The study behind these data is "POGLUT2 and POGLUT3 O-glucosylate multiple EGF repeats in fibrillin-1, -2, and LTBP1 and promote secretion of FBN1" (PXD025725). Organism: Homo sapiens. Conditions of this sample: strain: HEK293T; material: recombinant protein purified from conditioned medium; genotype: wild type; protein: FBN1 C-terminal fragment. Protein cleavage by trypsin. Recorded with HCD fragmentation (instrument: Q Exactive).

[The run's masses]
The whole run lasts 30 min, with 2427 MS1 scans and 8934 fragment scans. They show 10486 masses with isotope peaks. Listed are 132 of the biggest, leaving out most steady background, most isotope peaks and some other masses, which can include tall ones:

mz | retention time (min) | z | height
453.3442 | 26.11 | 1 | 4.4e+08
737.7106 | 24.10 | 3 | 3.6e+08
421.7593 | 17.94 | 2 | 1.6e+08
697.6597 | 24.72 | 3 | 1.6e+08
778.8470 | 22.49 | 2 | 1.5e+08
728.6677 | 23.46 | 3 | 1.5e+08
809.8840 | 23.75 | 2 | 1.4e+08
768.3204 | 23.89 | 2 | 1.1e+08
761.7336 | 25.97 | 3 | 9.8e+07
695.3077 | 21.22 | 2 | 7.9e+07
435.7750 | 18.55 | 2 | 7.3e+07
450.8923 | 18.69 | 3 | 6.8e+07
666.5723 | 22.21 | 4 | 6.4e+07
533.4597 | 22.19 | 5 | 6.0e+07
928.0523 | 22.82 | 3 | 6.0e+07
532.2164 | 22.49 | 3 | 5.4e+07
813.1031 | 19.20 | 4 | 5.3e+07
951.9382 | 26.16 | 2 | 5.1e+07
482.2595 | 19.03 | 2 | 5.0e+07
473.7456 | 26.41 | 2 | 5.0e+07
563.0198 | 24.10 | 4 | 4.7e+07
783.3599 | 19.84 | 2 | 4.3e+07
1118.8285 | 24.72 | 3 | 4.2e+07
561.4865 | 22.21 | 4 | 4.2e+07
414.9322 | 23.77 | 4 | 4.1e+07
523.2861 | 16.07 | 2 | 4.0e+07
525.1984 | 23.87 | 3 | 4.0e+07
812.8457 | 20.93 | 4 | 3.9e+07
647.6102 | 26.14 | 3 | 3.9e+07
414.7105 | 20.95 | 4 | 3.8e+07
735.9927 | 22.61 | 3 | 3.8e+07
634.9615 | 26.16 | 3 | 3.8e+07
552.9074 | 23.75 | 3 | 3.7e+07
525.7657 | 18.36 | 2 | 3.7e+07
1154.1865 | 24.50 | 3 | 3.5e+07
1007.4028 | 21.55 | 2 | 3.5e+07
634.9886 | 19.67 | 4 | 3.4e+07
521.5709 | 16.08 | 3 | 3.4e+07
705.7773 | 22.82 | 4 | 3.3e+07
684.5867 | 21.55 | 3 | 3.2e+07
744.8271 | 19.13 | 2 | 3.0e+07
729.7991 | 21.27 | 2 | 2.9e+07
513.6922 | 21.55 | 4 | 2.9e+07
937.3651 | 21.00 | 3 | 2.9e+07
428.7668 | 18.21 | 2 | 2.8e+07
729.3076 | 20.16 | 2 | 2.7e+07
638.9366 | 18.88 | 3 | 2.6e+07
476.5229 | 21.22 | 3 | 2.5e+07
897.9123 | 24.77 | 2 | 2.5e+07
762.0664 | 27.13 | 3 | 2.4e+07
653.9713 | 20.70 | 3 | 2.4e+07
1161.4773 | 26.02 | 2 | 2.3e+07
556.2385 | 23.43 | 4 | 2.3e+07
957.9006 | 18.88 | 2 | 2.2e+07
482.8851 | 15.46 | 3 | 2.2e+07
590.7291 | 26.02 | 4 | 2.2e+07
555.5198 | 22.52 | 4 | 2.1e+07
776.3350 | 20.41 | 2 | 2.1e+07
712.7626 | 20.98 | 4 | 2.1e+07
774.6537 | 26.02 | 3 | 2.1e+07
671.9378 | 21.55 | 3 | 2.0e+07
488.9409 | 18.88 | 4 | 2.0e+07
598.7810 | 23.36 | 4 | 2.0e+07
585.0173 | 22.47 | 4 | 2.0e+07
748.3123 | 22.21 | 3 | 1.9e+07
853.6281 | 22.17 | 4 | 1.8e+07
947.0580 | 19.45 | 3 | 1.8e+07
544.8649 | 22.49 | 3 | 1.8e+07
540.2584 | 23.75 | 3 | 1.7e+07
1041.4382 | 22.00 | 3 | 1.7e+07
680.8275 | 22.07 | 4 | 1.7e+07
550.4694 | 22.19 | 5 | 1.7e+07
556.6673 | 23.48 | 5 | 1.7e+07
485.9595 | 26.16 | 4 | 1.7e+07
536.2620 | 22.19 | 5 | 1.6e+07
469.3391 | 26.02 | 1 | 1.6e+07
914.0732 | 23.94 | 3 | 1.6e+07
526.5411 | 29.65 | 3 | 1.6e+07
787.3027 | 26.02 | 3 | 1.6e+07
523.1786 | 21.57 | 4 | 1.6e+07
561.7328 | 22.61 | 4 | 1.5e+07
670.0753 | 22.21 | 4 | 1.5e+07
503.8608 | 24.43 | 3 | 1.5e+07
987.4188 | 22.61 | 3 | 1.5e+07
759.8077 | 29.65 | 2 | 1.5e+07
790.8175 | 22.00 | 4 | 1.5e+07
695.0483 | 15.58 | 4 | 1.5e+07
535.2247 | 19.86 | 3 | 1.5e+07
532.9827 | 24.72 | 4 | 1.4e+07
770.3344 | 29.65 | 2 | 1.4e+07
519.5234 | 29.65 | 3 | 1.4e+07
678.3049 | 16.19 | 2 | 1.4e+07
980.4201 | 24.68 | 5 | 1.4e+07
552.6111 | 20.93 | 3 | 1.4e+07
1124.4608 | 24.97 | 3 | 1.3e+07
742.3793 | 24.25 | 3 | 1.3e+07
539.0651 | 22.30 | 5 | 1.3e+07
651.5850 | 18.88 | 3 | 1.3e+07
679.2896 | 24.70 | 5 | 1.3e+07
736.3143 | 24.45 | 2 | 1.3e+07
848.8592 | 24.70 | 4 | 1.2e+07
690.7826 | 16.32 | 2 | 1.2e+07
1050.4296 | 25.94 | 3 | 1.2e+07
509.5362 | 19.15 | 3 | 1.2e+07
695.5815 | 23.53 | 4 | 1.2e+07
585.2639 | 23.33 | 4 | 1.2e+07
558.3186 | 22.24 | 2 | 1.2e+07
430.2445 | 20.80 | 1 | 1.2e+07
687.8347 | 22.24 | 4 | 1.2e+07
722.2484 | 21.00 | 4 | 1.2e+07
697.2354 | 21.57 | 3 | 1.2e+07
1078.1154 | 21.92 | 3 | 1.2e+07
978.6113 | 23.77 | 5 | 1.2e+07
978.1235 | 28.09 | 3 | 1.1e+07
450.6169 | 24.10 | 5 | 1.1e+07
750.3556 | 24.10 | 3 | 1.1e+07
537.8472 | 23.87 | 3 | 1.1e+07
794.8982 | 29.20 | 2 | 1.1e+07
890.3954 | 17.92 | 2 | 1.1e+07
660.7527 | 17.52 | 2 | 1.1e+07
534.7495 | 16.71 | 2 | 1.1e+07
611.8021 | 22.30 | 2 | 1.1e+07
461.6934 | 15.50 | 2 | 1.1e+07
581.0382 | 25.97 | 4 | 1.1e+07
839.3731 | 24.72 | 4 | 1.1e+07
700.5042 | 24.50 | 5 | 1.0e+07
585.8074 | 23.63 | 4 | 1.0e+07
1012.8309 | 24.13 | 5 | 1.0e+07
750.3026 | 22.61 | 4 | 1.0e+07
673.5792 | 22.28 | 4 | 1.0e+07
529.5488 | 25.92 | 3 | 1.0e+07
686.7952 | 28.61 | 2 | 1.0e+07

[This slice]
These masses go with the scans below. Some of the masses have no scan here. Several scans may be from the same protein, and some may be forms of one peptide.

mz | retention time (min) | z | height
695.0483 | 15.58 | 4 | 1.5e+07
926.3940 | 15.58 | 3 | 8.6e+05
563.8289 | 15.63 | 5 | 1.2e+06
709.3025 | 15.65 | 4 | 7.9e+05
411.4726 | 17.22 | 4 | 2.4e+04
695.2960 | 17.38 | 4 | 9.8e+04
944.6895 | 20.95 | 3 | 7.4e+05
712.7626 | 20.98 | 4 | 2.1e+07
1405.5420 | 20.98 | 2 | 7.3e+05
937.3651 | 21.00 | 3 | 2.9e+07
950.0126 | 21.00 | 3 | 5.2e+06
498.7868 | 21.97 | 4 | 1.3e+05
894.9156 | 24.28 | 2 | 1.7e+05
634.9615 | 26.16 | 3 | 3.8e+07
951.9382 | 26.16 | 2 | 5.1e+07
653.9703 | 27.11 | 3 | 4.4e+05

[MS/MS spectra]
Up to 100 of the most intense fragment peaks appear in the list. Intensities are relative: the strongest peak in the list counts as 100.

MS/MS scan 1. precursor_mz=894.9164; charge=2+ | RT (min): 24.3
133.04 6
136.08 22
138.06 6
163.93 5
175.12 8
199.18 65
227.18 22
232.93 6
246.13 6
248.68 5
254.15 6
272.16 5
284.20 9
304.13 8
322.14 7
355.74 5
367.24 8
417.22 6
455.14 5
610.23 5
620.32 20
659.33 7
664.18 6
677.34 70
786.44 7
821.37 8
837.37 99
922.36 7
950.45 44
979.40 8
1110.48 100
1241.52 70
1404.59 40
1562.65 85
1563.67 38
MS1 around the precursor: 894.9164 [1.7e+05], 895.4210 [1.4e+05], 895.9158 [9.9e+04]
Ions assigned:
Imm-C(cam): 133.04
Imm-Y: 136.08
y1: 175.12
a2: 199.18
b2: 227.18
internal IGT-H2O: 254.15
internal IGT: 272.16
b3: 284.20
internal GTY-H2O: 304.13
internal GTY: 322.14
b4-H2O: 367.24
internal YMC[+57.0215]: 455.14
y5: 620.32
y6: 677.34
b7-H2O: 821.37
y7: 837.37
y8: 950.45
y9: 1110.48
y10: 1241.52
y11: 1404.59
y13: 1562.65
Candidate sequences: {"LIGTYMC[+57.0215]IC[+57.0215]GPGYQR": "99%"}

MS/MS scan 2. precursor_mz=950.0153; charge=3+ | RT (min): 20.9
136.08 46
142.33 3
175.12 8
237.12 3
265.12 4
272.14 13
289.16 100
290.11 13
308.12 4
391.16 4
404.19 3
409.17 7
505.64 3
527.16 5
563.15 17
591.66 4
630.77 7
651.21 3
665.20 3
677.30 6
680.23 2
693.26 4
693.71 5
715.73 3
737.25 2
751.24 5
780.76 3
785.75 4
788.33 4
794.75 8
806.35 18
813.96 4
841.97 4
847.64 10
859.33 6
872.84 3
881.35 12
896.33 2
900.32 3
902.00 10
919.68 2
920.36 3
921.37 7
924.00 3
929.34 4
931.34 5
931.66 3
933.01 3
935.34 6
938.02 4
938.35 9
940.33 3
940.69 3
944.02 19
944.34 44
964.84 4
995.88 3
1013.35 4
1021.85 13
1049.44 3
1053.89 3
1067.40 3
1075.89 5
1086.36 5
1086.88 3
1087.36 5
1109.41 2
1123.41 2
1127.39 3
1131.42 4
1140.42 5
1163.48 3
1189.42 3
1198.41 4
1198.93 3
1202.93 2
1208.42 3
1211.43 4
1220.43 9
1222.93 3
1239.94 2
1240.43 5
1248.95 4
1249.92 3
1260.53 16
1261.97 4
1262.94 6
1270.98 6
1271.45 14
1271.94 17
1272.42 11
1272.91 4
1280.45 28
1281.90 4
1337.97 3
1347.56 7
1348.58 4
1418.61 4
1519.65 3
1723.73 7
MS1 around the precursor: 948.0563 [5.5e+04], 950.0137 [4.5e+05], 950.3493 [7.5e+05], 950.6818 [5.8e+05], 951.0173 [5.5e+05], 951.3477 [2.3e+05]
Ions assigned:
Imm-Y: 136.08
y1: 175.12
internal YT-CO: 237.12
internal YT: 265.12
y2-NH3: 272.14
y2: 289.16
b3-H2O: 290.11
b3: 308.12
b4-H2O: 391.16
y3: 404.19
b4: 409.17
y10++: 630.77
y5: 677.30
b6-H2O: 680.23
y6-H2O: 788.33
y6: 806.35
y21+++: 847.64
y22+++: 902.00
y7: 921.37
p-H2O+++: 944.02
p-NH3+++: 944.34
y17++: 995.88
y8: 1049.44
y18-NH3++: 1067.40
y18++: 1075.89
y19-H2O++: 1131.42
y19++: 1140.42
y9: 1163.48
y20-H2O++: 1211.43
y20++: 1220.43
y10: 1260.53
y21-H2O++: 1261.97
y21++: 1270.98
y11: 1347.56
y12: 1418.61
y13: 1519.65
y15: 1723.73
Candidate sequences: {"GSYTC[+57.0215]EC[+57.0215]NDGFTASPNQDEC[+57.0215]LDNR with a potassium ion in place of a proton (+37.956 Da); the site is not settled": "90%"}

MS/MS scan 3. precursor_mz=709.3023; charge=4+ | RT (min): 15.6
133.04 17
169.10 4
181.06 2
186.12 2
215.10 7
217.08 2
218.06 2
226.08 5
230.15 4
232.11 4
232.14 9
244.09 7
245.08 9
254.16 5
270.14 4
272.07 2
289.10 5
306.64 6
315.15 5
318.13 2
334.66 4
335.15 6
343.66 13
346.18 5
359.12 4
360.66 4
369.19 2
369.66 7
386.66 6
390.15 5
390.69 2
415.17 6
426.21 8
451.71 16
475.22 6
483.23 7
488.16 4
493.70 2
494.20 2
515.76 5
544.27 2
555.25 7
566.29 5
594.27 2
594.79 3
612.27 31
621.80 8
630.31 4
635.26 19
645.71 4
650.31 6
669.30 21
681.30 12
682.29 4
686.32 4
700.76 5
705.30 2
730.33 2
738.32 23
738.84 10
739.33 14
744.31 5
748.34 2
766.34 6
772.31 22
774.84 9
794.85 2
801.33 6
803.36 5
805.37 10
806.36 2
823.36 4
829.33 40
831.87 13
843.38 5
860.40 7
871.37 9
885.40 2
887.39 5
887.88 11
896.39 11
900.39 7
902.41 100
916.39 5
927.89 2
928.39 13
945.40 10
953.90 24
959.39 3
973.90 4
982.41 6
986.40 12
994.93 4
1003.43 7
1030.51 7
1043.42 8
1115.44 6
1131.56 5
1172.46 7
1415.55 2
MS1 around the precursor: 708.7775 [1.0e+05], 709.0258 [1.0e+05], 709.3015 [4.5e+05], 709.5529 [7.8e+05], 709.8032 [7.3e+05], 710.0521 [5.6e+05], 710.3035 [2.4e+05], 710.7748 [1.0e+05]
Ions assigned:
Imm-C(cam): 133.04
internal VD: 215.10
internal DE-CO: 217.08
internal GC[+57.0215]: 218.06
internal EN-H2O: 226.08
internal TK: 230.15
y2: 232.14
internal EN: 244.09
internal DE: 245.08
internal C[+57.0215]Q: 289.10
b5++: 306.64
y5++: 318.13
b6++: 335.15
y3: 346.18
internal DEN: 359.12
internal C[+57.0215]QT: 390.15
b7++: 415.17
b3: 426.21
y8++: 451.71
y4: 475.22
b4: 483.23
internal DENE: 488.16
y9++: 515.76
y10++: 566.29
b5-H2O: 594.27
b5: 612.27
y11-NH3++: 621.80
y11++: 630.31
y5: 635.26
b6: 669.30
y6-H2O: 730.33
y6: 748.34
y13++: 774.84
a7: 801.33
y7: 805.37
y14-NH3++: 823.36
b7: 829.33
y14++: 831.87
y8-NH3: 885.40
y15-H2O++: 887.39
y15-NH3++: 887.88
y15++: 896.39
a8: 900.39
y8: 902.41
b8: 928.39
y16-NH3++: 945.40
y16++: 953.90
y17-NH3++: 994.93
y17++: 1003.43
y9: 1030.51
b9: 1043.42
y10: 1131.56
b10: 1172.46
b12: 1415.55
Candidate sequences: {"[+57.0215]-RPDGEGC[+57.0215]VDENEC[+57.0215]QTKPGIC[+57.0215]ENGR": "55%", "RPD[+57.0215]GEGC[+57.0215]VDENEC[+57.0215]QTKPGIC[+57.0215]ENGR": "10%", "RPDGE[+57.0215]GC[+57.0215]VDENEC[+57.0215]QTKPGIC[+57.0215]ENGR": "10%"}
Same sequence; the site is what is uncertain.

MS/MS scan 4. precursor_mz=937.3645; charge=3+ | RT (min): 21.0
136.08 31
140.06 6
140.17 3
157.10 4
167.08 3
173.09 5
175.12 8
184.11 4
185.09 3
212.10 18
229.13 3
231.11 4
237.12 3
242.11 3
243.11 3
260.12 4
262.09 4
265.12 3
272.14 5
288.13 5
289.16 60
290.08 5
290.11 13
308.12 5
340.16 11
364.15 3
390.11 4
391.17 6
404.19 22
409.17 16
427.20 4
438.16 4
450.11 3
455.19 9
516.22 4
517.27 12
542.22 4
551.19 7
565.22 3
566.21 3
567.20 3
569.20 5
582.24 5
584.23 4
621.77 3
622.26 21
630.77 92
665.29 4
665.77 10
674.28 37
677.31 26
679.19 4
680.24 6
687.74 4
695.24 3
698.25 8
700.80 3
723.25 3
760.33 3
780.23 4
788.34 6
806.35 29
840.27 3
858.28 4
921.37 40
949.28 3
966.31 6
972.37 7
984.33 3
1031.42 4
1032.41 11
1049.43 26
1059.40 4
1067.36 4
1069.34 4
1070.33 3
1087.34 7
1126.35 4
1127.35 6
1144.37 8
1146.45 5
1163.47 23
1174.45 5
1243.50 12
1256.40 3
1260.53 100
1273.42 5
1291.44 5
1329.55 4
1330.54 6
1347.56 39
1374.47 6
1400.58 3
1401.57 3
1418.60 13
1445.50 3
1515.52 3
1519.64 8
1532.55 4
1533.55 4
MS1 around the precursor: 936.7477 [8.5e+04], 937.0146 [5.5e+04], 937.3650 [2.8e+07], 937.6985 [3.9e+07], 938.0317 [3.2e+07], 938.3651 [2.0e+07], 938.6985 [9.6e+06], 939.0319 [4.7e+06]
Relative to scan 2, this peptide measures about 37.95 Da lighter. Shared peaks include that scan's y7, y8, y9, y10, y10++, y11, y12 and y13.
Ions assigned:
Imm-Y: 136.08
internal SP-CO: 157.10
internal SP-H2O: 167.08
internal TA: 173.09
y1: 175.12
internal PN-CO: 184.11
internal SP: 185.09
internal PN: 212.10
internal YT-CO: 237.12
internal TAS-H2O: 242.11
internal NQ: 243.11
internal TAS: 260.12
internal TC[+57.0215]: 262.09
internal YT: 265.12
y2-NH3: 272.14
y2: 289.16
internal C[+57.0215]E: 290.08
b3-H2O: 290.11
b3: 308.12
internal PNQ: 340.16
internal C[+57.0215]ND: 390.11
y3: 404.19
b4: 409.17
internal SPNQ: 427.20
internal PNQD: 455.19
y8-H2O++: 516.22
y4: 517.27
b5-H2O: 551.19
b5: 569.20
y9++: 582.24
internal PNQDE: 584.23
y10-H2O++: 621.77
y10-NH3++: 622.26
y10++: 630.77
y11-NH3++: 665.77
y11++: 674.28
b6-H2O: 680.24
b6: 698.25
y12-H2O++: 700.80
y13++: 760.33
y6-H2O: 788.34
y6: 806.35
b7-H2O: 840.27
b7: 858.28
y7: 921.37
y8-H2O: 1031.42
y8-NH3: 1032.41
y8: 1049.43
b9-H2O: 1069.34
b9: 1087.34
b10-H2O: 1126.35
b10-NH3: 1127.35
b10: 1144.37
y9-NH3: 1146.45
y9: 1163.47
y10-NH3: 1243.50
y10: 1260.53
b11-H2O: 1273.42
b11: 1291.44
y11-H2O: 1329.55
y11-NH3: 1330.54
y11: 1347.56
b12-H2O: 1374.47
y12-H2O: 1400.58
y12-NH3: 1401.57
y12: 1418.60
b13-H2O: 1445.50
y13: 1519.64
b14-H2O: 1532.55
b14-H2O isotope: 1533.55
Candidate sequences: {"GSYTC[+57.0215]EC[+57.0215]NDGFTASPNQDEC[+57.0215]LDNR": "99%"}

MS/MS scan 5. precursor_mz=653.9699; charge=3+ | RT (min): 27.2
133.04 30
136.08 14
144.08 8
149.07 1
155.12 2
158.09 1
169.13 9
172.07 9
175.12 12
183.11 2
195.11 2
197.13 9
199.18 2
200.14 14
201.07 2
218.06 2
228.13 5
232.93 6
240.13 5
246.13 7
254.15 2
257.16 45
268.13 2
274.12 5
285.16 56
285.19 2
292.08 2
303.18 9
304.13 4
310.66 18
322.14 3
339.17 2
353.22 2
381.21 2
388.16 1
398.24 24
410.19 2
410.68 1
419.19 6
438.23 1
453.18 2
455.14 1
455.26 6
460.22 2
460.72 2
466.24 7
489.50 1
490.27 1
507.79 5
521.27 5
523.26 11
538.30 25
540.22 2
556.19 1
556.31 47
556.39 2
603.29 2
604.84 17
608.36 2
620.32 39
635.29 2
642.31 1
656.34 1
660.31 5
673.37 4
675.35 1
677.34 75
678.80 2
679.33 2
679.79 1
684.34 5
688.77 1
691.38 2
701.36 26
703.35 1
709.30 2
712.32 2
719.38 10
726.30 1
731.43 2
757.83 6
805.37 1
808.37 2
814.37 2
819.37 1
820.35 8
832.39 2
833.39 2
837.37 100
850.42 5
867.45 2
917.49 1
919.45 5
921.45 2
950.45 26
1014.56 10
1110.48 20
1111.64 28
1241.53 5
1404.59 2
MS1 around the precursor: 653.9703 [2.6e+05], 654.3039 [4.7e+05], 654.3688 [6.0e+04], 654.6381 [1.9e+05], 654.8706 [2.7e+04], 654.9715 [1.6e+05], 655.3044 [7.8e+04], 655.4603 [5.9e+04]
Relative to scan 1, the neutral mass is about 171.07 Da heavier. Shared peaks include scan 1's y1, y5, y6, y7, y8, y9, y10 and y11. Moved by the same mass: that scan's b2 to 398.24 (b3 here), b3 to 455.26 (b4 here).
Ions assigned:
Imm-C(cam): 133.04
Imm-Y: 136.08
a1: 144.08
y1-NH3: 158.09
b1: 172.07
y1: 175.12
internal C[+57.0215]G: 218.06
internal C[+57.0215]I-CO: 246.13
a2: 257.16
b2-NH3: 268.13
internal C[+57.0215]I: 274.12
b2: 285.16
internal MC[+57.0215]: 292.08
y2: 303.18
internal GTY-H2O: 304.13
y5++: 310.66
internal GTY: 322.14
y6++: 339.17
b3-NH3: 381.21
b3: 398.24
y7-NH3++: 410.68
y7++: 419.19
b4-NH3: 438.23
internal GTYM: 453.18
internal YMC[+57.0215]: 455.14
b4: 455.26
y3: 466.24
y4: 523.26
b5-H2O: 538.30
b5: 556.31
y5-NH3: 603.29
y5: 620.32
y6-NH3: 660.31
y6: 677.34
a6: 691.38
b6-H2O: 701.36
b6: 719.38
y7-NH3: 820.35
b7-NH3: 833.39
y7: 837.37
b7: 850.42
y8: 950.45
y9: 1110.48
y10: 1241.53
y11: 1404.59
Candidate sequences: {"[+57.0215]-NLIGTYMC[+57.0215]IC[+57.0215]GPGYQR": "90%"}

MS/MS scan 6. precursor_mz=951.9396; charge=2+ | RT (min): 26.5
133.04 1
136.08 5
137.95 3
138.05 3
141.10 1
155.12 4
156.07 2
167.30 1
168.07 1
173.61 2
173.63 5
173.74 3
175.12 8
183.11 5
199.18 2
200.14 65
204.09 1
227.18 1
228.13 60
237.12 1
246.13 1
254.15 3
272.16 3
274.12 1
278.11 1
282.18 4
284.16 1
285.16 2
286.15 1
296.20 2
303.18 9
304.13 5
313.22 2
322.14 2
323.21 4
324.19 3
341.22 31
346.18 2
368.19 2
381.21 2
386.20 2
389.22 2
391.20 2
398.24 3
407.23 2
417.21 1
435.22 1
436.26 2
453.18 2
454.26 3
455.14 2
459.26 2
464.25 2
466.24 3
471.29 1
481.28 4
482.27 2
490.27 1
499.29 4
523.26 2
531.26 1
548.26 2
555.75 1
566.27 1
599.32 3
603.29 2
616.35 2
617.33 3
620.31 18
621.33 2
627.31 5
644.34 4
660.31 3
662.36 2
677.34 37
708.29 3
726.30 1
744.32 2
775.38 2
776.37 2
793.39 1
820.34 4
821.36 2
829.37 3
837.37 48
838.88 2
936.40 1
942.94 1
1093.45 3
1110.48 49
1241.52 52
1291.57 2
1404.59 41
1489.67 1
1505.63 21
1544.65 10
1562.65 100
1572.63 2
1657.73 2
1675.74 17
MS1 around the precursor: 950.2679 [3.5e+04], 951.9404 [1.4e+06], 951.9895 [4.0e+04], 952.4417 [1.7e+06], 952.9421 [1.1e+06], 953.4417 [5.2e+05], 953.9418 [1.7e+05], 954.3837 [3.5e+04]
Relative to scan 5, the neutral mass is about 57.02 Da lighter. Shared peaks include scan 5's y3, y4, y5, y6, y7, y9, y10 and y11. Shifted by that mass: scan 5's b2 to 228.13, b3 to 341.22, b4 to 398.24, b5 to 499.29, b7 to 793.39.
Ions assigned:
Imm-C(cam): 133.04
Imm-Y: 136.08
y1: 175.12
internal LI-CO: 199.18
a2: 200.14
internal LI: 227.18
b2: 228.13
internal C[+57.0215]I-CO: 246.13
internal IGT-H2O: 254.15
internal IGT: 272.16
internal C[+57.0215]I: 274.12
y2-NH3: 286.15
y2: 303.18
internal GTY-H2O: 304.13
a3: 313.22
internal GTY: 322.14
b3-H2O: 323.21
b3-NH3: 324.19
b3: 341.22
b4-NH3: 381.21
b4: 398.24
internal IGTY: 435.22
internal GTYM: 453.18
internal YMC[+57.0215]: 455.14
y3: 466.24
a5: 471.29
b5-H2O: 481.28
b5-NH3: 482.27
b5: 499.29
y4: 523.26
y9++: 555.75
y5-NH3: 603.29
y5: 620.31
b6-H2O: 644.34
y6-NH3: 660.31
y6: 677.34
y12-H2O++: 744.32
b7-H2O: 775.38
b7-NH3: 776.37
b7: 793.39
y7-NH3: 820.34
y14-H2O++: 829.37
y7: 837.37
b8-NH3: 936.40
p-H2O++: 942.94
y9-NH3: 1093.45
y9: 1110.48
y10: 1241.52
y11: 1404.59
y12: 1505.63
y13-H2O: 1544.65
y13: 1562.65
y14-H2O: 1657.73
y14: 1675.74
Candidate sequences: {"NLIGTYMC[+57.0215]IC[+57.0215]GPGYQR": "99%"}

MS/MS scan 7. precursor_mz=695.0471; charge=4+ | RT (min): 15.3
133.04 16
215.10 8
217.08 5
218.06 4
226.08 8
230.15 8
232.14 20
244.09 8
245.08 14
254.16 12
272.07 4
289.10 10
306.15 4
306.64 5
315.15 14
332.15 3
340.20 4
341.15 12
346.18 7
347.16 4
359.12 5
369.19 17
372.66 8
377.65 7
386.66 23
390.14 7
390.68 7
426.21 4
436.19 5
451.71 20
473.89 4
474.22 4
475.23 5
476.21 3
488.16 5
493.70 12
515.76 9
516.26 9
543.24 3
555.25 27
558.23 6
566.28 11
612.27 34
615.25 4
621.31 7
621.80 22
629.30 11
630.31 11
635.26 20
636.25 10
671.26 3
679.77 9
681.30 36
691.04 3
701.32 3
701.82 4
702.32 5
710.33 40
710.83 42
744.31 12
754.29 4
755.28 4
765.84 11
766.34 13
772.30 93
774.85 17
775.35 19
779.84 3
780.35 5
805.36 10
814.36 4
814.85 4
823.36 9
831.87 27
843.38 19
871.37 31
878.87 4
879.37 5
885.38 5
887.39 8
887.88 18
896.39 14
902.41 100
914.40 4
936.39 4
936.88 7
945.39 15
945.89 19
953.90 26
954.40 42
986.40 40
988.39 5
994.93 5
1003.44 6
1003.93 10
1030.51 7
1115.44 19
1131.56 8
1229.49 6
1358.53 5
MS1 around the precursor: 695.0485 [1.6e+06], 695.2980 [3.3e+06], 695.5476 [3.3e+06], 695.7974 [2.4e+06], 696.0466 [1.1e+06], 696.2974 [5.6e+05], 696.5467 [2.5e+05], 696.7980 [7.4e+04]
Ions assigned:
Imm-C(cam): 133.04
internal VD: 215.10
internal DE-CO: 217.08
internal GC[+57.0215]: 218.06
internal EN-H2O: 226.08
internal TK: 230.15
y2: 232.14
internal EN: 244.09
internal DE: 245.08
b2: 254.16
internal C[+57.0215]Q: 289.10
b6++: 306.64
y3: 346.18
internal DEN: 359.12
b3: 369.19
b7-H2O++: 377.65
b7++: 386.66
internal C[+57.0215]QT: 390.14
b4: 426.21
b8++: 436.19
y8++: 451.71
y12+++: 473.89
y12+++ isotope: 474.22
y4: 475.23
internal DENE: 488.16
b9++: 493.70
y9++: 515.76
b5: 555.25
b10++: 558.23
y10++: 566.28
b6: 612.27
b11++: 615.25
y11-H2O++: 621.31
y11-NH3++: 621.80
y11++: 630.31
y5: 635.26
b12++: 679.77
y12-H2O++: 701.32
y12-NH3++: 701.82
y12-NH3++ isotope: 702.32
y12++: 710.33
y12++ isotope: 710.83
a7: 744.31
b7-H2O: 754.29
b7-NH3: 755.28
y13-H2O++: 765.84
y13-NH3++: 766.34
b7: 772.30
y13++: 774.85
y13++ isotope: 775.35
y7: 805.36
y14-NH3++: 823.36
y14++: 831.87
a8: 843.38
b8: 871.37
y8-NH3: 885.38
y15-H2O++: 887.39
y15-NH3++: 887.88
y15++: 896.39
y8: 902.41
y16-NH3++: 945.39
y16-NH3++ isotope: 945.89
y16++: 953.90
y16++ isotope: 954.40
b9: 986.40
y17-NH3++: 994.93
y17++: 1003.44
y17++ isotope: 1003.93
y9: 1030.51
b10: 1115.44
y10: 1131.56
b11: 1229.49
b12: 1358.53
Candidate sequences: {"RPDGEGC[+57.0215]VDENEC[+57.0215]QTKPGIC[+57.0215]ENGR": "99%"}

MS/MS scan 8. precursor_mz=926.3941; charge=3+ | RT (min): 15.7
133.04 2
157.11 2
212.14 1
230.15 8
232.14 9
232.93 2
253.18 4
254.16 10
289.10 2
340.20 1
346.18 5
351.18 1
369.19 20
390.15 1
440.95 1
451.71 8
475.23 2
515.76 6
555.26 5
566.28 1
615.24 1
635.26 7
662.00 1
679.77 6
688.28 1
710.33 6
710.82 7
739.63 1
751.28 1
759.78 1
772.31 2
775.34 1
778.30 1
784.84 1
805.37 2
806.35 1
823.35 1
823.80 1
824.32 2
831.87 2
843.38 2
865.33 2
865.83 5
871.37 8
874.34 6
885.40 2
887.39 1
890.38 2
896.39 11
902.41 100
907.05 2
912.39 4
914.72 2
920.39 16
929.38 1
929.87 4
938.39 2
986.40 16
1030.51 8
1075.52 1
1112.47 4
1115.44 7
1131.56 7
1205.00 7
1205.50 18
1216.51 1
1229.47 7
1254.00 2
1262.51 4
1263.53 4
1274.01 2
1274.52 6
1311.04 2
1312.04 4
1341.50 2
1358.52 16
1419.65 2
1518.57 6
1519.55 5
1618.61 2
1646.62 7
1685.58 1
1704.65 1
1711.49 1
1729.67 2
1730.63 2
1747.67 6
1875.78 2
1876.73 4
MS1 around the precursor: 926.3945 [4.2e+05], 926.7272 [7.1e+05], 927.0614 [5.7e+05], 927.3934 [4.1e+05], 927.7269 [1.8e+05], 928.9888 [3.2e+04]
Same neutral mass as scan 7, in a different charge state and at about the same time. Recurring here: scan 7's y8++, y9, y9++, y10, y10++, y12++, y14++ and y15++.
Ions assigned:
Imm-C(cam): 133.04
y1-H2O: 157.11
internal TK-H2O: 212.14
internal TK: 230.15
y2: 232.14
b2: 254.16
internal C[+57.0215]Q: 289.10
y3: 346.18
b3-H2O: 351.18
b3: 369.19
y8++: 451.71
y4: 475.23
y9++: 515.76
b5: 555.26
y10++: 566.28
b11++: 615.24
y5: 635.26
b12++: 679.77
y12++: 710.33
b13-NH3++: 751.28
b13++: 759.78
b7: 772.31
y7: 805.37
y14-NH3++: 823.35
b14++: 823.80
y14++: 831.87
a8: 843.38
b15-H2O++: 865.33
b15-NH3++: 865.83
b8: 871.37
b15++: 874.34
y8-NH3: 885.40
y15-H2O++: 887.39
y15++: 896.39
y8: 902.41
p-H2O+++: 920.39
b16-H2O++: 929.38
b16-NH3++: 929.87
b16++: 938.39
b9: 986.40
y9: 1030.51
b10: 1115.44
y10: 1131.56
y21++: 1205.00
y21++ isotope: 1205.50
b21++: 1216.51
b11: 1229.47
y22-NH3++: 1254.00
y22++: 1262.51
y23++: 1311.04
b12-NH3: 1341.50
b12: 1358.52
y12: 1419.65
b13: 1518.57
b14: 1646.62
b15-H2O: 1729.67
b15-NH3: 1730.63
b15: 1747.67
b16: 1875.78
Candidate sequences: {"RPDGEGC[+57.0215]VDENEC[+57.0215]QTKPGIC[+57.0215]ENGR": "99%"}

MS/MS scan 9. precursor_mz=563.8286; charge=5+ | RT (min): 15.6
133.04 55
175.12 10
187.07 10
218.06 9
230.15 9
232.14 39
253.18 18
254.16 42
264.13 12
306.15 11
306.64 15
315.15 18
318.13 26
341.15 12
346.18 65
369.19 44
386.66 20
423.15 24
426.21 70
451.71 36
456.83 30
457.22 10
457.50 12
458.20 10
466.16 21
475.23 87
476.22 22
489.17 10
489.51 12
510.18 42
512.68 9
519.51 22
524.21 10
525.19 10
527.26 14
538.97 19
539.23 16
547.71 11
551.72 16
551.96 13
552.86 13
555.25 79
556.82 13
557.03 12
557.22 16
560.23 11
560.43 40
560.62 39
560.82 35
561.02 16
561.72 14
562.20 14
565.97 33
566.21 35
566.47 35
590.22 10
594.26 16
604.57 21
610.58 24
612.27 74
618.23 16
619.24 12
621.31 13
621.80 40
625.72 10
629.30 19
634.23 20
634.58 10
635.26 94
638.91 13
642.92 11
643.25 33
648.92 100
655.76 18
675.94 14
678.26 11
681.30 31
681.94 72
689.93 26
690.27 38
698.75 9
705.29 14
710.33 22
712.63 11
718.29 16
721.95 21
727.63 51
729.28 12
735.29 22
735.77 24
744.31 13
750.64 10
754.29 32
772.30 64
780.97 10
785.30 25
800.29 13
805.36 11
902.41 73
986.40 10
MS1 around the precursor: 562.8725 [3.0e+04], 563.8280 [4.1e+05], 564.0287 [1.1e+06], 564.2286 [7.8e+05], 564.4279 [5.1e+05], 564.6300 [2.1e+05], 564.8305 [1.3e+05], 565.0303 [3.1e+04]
Compared with scan 8, the neutral mass is about 37.95 Da heavier. Recurring here: scan 8's y2, y3, y4, y5, y7, y8, y8++ and y12++. Shifted by that mass, divided by the ion's charge: that scan's b12++ to 698.75.
Ions assigned:
Imm-C(cam): 133.04
y1: 175.12
internal GE: 187.07
internal GC[+57.0215]: 218.06
internal TK: 230.15
y2: 232.14
b2: 254.16
b6++: 306.64
y5++: 318.13
y3: 346.18
b3: 369.19
b7++: 386.66
b4: 426.21
y8++: 451.71
y4-H2O: 457.22
y4-NH3: 458.20
y4: 475.23
a5: 527.26
b5: 555.25
p-H2O^5: 560.23
p-NH3^5: 560.43
p-NH3^5 isotope: 560.62
p-NH3^5 2nd isotope: 560.82
p-NH3^5 3rd isotope: 561.02
b6-H2O: 594.26
y15+++: 610.58
b6: 612.27
y5-NH3: 618.23
y11-NH3++: 621.80
y5: 635.26
y16+++: 648.92
y17+++: 681.94
b18+++: 689.93
b18+++ isotope: 690.27
b12++: 698.75
y12++: 710.33
b19+++: 727.63
y18+++: 735.29
a7: 744.31
y19+++: 754.29
b7: 772.30
b20+++: 780.97
y7: 805.36
y8: 902.41
b9: 986.40
Candidate sequences: {"RPDGEGC[+57.0215]VDENEC[+57.0215]QTKPGIC[+57.0215]ENGR with a calcium ion in place of two protons (+37.947 Da) (unlocalised)": "90%"}

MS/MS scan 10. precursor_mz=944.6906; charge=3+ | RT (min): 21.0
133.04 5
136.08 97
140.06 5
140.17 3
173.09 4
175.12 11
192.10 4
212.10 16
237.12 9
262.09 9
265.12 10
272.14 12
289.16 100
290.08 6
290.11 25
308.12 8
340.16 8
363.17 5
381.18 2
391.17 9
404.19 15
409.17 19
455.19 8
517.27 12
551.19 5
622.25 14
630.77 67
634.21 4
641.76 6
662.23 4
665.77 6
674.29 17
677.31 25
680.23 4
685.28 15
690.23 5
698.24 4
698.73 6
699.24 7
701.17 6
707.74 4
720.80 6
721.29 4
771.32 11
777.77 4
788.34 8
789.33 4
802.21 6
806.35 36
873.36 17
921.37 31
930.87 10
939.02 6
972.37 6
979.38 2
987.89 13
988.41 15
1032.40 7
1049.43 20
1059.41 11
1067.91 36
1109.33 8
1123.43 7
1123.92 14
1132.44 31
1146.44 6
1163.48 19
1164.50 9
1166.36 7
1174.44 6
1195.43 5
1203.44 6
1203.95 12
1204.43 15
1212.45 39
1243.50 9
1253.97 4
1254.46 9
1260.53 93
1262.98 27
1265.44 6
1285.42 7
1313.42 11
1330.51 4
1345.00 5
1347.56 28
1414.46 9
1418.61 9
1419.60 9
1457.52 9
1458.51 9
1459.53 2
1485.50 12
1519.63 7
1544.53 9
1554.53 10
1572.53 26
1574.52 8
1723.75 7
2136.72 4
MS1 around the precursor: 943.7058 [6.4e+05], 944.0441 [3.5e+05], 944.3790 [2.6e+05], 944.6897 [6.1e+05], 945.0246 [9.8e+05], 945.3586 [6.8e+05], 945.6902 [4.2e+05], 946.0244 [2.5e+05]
Relative to scan 4, the neutral mass is about 21.98 Da heavier. Shared peaks include scan 4's y8, y9, y10, y10++, y11, y11++, y12 and y13. Moved by the same mass: scan 4's b9 to 1109.33, b10 to 1166.36, b11 to 1313.42.
Ions assigned:
Imm-C(cam): 133.04
Imm-Y: 136.08
internal TA: 173.09
y1: 175.12
internal PN: 212.10
internal YT-CO: 237.12
internal TC[+57.0215]: 262.09
internal YT: 265.12
y2-NH3: 272.14
y2: 289.16
internal C[+57.0215]E: 290.08
b3-H2O: 290.11
b3: 308.12
internal PNQ: 340.16
a4: 381.18
b4-H2O: 391.17
y3: 404.19
b4: 409.17
internal PNQD: 455.19
y4: 517.27
b5-H2O: 551.19
y10-NH3++: 622.25
y10++: 630.77
y11-NH3++: 665.77
y11++: 674.29
y5: 677.31
b6-H2O: 680.23
b6: 698.24
y6-H2O: 788.34
y6-NH3: 789.33
y6: 806.35
y7: 921.37
y16++: 930.87
p-NH3+++: 939.02
y17-NH3++: 979.38
y17++: 987.89
y8-NH3: 1032.40
y8: 1049.43
y18-NH3++: 1059.41
y18++: 1067.91
b9: 1109.33
y19-H2O++: 1123.43
y19-NH3++: 1123.92
y19++: 1132.44
y9-NH3: 1146.44
y9: 1163.48
b10: 1166.36
y20-H2O++: 1203.44
y20-NH3++: 1203.95
y20++: 1212.45
y10-NH3: 1243.50
y21-H2O++: 1253.97
y21-NH3++: 1254.46
y10: 1260.53
y21++: 1262.98
a11: 1285.42
b11: 1313.42
y11: 1347.56
b12: 1414.46
y12: 1418.61
y12 isotope: 1419.60
a13: 1457.52
a13 isotope: 1458.51
b13: 1485.50
y13: 1519.63
b14-H2O: 1554.53
b14: 1572.53
y15: 1723.75
Candidate sequences: {"GSYTC[+57.0215]EC[+57.0215]NDGFTASPNQDEC[+57.0215]LDNR and a sodium ion in place of a proton (+21.982 Da), position not fixed by the fragments": "90%"}

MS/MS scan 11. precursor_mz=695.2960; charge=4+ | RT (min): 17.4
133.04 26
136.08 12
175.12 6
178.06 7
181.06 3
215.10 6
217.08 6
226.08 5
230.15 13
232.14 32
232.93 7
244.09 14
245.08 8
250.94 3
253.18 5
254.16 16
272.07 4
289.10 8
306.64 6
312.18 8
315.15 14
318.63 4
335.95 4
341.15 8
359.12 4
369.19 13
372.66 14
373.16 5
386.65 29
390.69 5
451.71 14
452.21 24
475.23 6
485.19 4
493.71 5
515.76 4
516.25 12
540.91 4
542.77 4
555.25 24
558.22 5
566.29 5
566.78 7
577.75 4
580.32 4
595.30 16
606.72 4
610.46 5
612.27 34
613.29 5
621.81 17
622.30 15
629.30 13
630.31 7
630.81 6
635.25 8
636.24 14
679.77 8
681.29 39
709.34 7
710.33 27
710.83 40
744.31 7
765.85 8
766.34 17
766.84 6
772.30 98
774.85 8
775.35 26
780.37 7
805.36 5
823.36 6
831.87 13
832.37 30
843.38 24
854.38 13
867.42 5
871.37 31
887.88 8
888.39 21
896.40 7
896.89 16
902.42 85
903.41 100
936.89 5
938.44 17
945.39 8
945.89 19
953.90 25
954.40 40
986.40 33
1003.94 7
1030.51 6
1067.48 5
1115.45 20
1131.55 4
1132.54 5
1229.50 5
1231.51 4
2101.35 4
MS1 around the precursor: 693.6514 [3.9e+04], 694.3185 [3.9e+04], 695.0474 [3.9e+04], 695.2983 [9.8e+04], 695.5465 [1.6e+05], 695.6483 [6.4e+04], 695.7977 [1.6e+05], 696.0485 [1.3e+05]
Compared with scan 8, the neutral mass is about 0.99 Da heavier. Recurring here: that scan's y5, y7, y8, y8++, y9, y9++, y10 and y10++. Shifted by that mass, divided by the ion's charge: scan 8's y12++ to 710.83, y14++ to 832.37, y15++ to 896.89.
Ions assigned:
Imm-C(cam): 133.04
y1: 175.12
internal VD: 215.10
internal DE-CO: 217.08
internal EN-H2O: 226.08
internal TK: 230.15
y2: 232.14
internal EN: 244.09
internal DE: 245.08
b2: 254.16
b6++: 306.64
internal DEN: 359.12
b3: 369.19
b7++: 386.65
y8++: 451.71
y4: 475.23
b9-NH3++: 485.19
b9++: 493.71
y9++: 515.76
b5: 555.25
b10++: 558.22
y10++: 566.29
b11-NH3++: 606.72
b6: 612.27
y11-H2O++: 621.81
y11-NH3++: 622.30
y11++: 630.81
y5: 635.25
b12++: 679.77
y12++: 710.83
a7: 744.31
y13-H2O++: 766.34
y13-NH3++: 766.84
b7: 772.30
y13++: 775.35
y7: 805.36
y14-H2O++: 823.36
y14++: 832.37
a8: 843.38
b8: 871.37
y15-H2O++: 887.88
y15-NH3++: 888.39
y15++: 896.89
y8: 902.42
y16-H2O++: 945.39
y16-NH3++: 945.89
y16++: 954.40
b9: 986.40
y17++: 1003.94
y9: 1030.51
b10: 1115.45
y10: 1131.55
b11: 1229.50
Candidate sequences: {"RPDGEGC[+57.0215]VDENEC[+57.0215]Q[+0.9840]TKPGIC[+57.0215]ENGR": "50%", "RPDGEGC[+57.0215]VDEN[+0.9840]EC[+57.0215]QTKPGIC[+57.0215]ENGR": "30%", "RPDGEGC[+57.0215]VDENEC[+57.0215]QTKPGIC[+57.0215]ENGR at M+1": "5%"}

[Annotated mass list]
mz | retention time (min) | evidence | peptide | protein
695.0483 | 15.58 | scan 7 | RPDGEGC[+57.0215]VDENEC[+57.0215]QTKPGIC[+57.0215]ENGR | FBN1
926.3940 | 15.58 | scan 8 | RPDGEGC[+57.0215]VDENEC[+57.0215]QTKPGIC[+57.0215]ENGR | FBN1
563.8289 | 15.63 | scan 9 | RPDGEGC[+57.0215]VDENEC[+57.0215]QTKPGIC[+57.0215]ENGR, carrying a calcium ion in place of two protons (+37.947 Da) at an undetermined site | FBN1
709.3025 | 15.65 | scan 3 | [+57.0215]-RPDGEGC[+57.0215]VDENEC[+57.0215]QTKPGIC[+57.0215]ENGR (uncertain) | FBN1, if the peptide is right
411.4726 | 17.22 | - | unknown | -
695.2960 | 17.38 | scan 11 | RPDGEGC[+57.0215]VDENEC[+57.0215]Q[+0.9840]TKPGIC[+57.0215]ENGR (modification uncertain) | FBN1
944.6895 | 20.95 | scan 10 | GSYTC[+57.0215]EC[+57.0215]NDGFTASPNQDEC[+57.0215]LDNR plus a sodium ion in place of a proton (+21.982 Da), site not determined | FBN1
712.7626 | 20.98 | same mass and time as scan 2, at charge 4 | GSYTC[+57.0215]EC[+57.0215]NDGFTASPNQDEC[+57.0215]LDNR with a potassium ion in place of a proton (+37.956 Da); the site is not settled | FBN1
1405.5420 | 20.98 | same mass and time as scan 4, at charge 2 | GSYTC[+57.0215]EC[+57.0215]NDGFTASPNQDEC[+57.0215]LDNR | FBN1
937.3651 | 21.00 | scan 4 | GSYTC[+57.0215]EC[+57.0215]NDGFTASPNQDEC[+57.0215]LDNR | FBN1
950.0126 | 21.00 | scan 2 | GSYTC[+57.0215]EC[+57.0215]NDGFTASPNQDEC[+57.0215]LDNR with a potassium ion in place of a proton (+37.956 Da) (unlocalised) | FBN1
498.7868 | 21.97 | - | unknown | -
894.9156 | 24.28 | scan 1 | LIGTYMC[+57.0215]IC[+57.0215]GPGYQR | FBN1
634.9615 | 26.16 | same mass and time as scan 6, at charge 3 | NLIGTYMC[+57.0215]IC[+57.0215]GPGYQR | FBN1
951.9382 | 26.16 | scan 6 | NLIGTYMC[+57.0215]IC[+57.0215]GPGYQR | FBN1
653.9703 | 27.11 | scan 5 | [+57.0215]-NLIGTYMC[+57.0215]IC[+57.0215]GPGYQR | FBN1

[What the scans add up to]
- Scans 1, 2, 4, 5, 6, 7, 8, 9, 10 and 11: 4 peptides of Fibrillin-1 (FBN1, P35555). These scans cover residues 2267-2306 and 2312-2335 of its 2871 residues. Scan 3 may belong here too.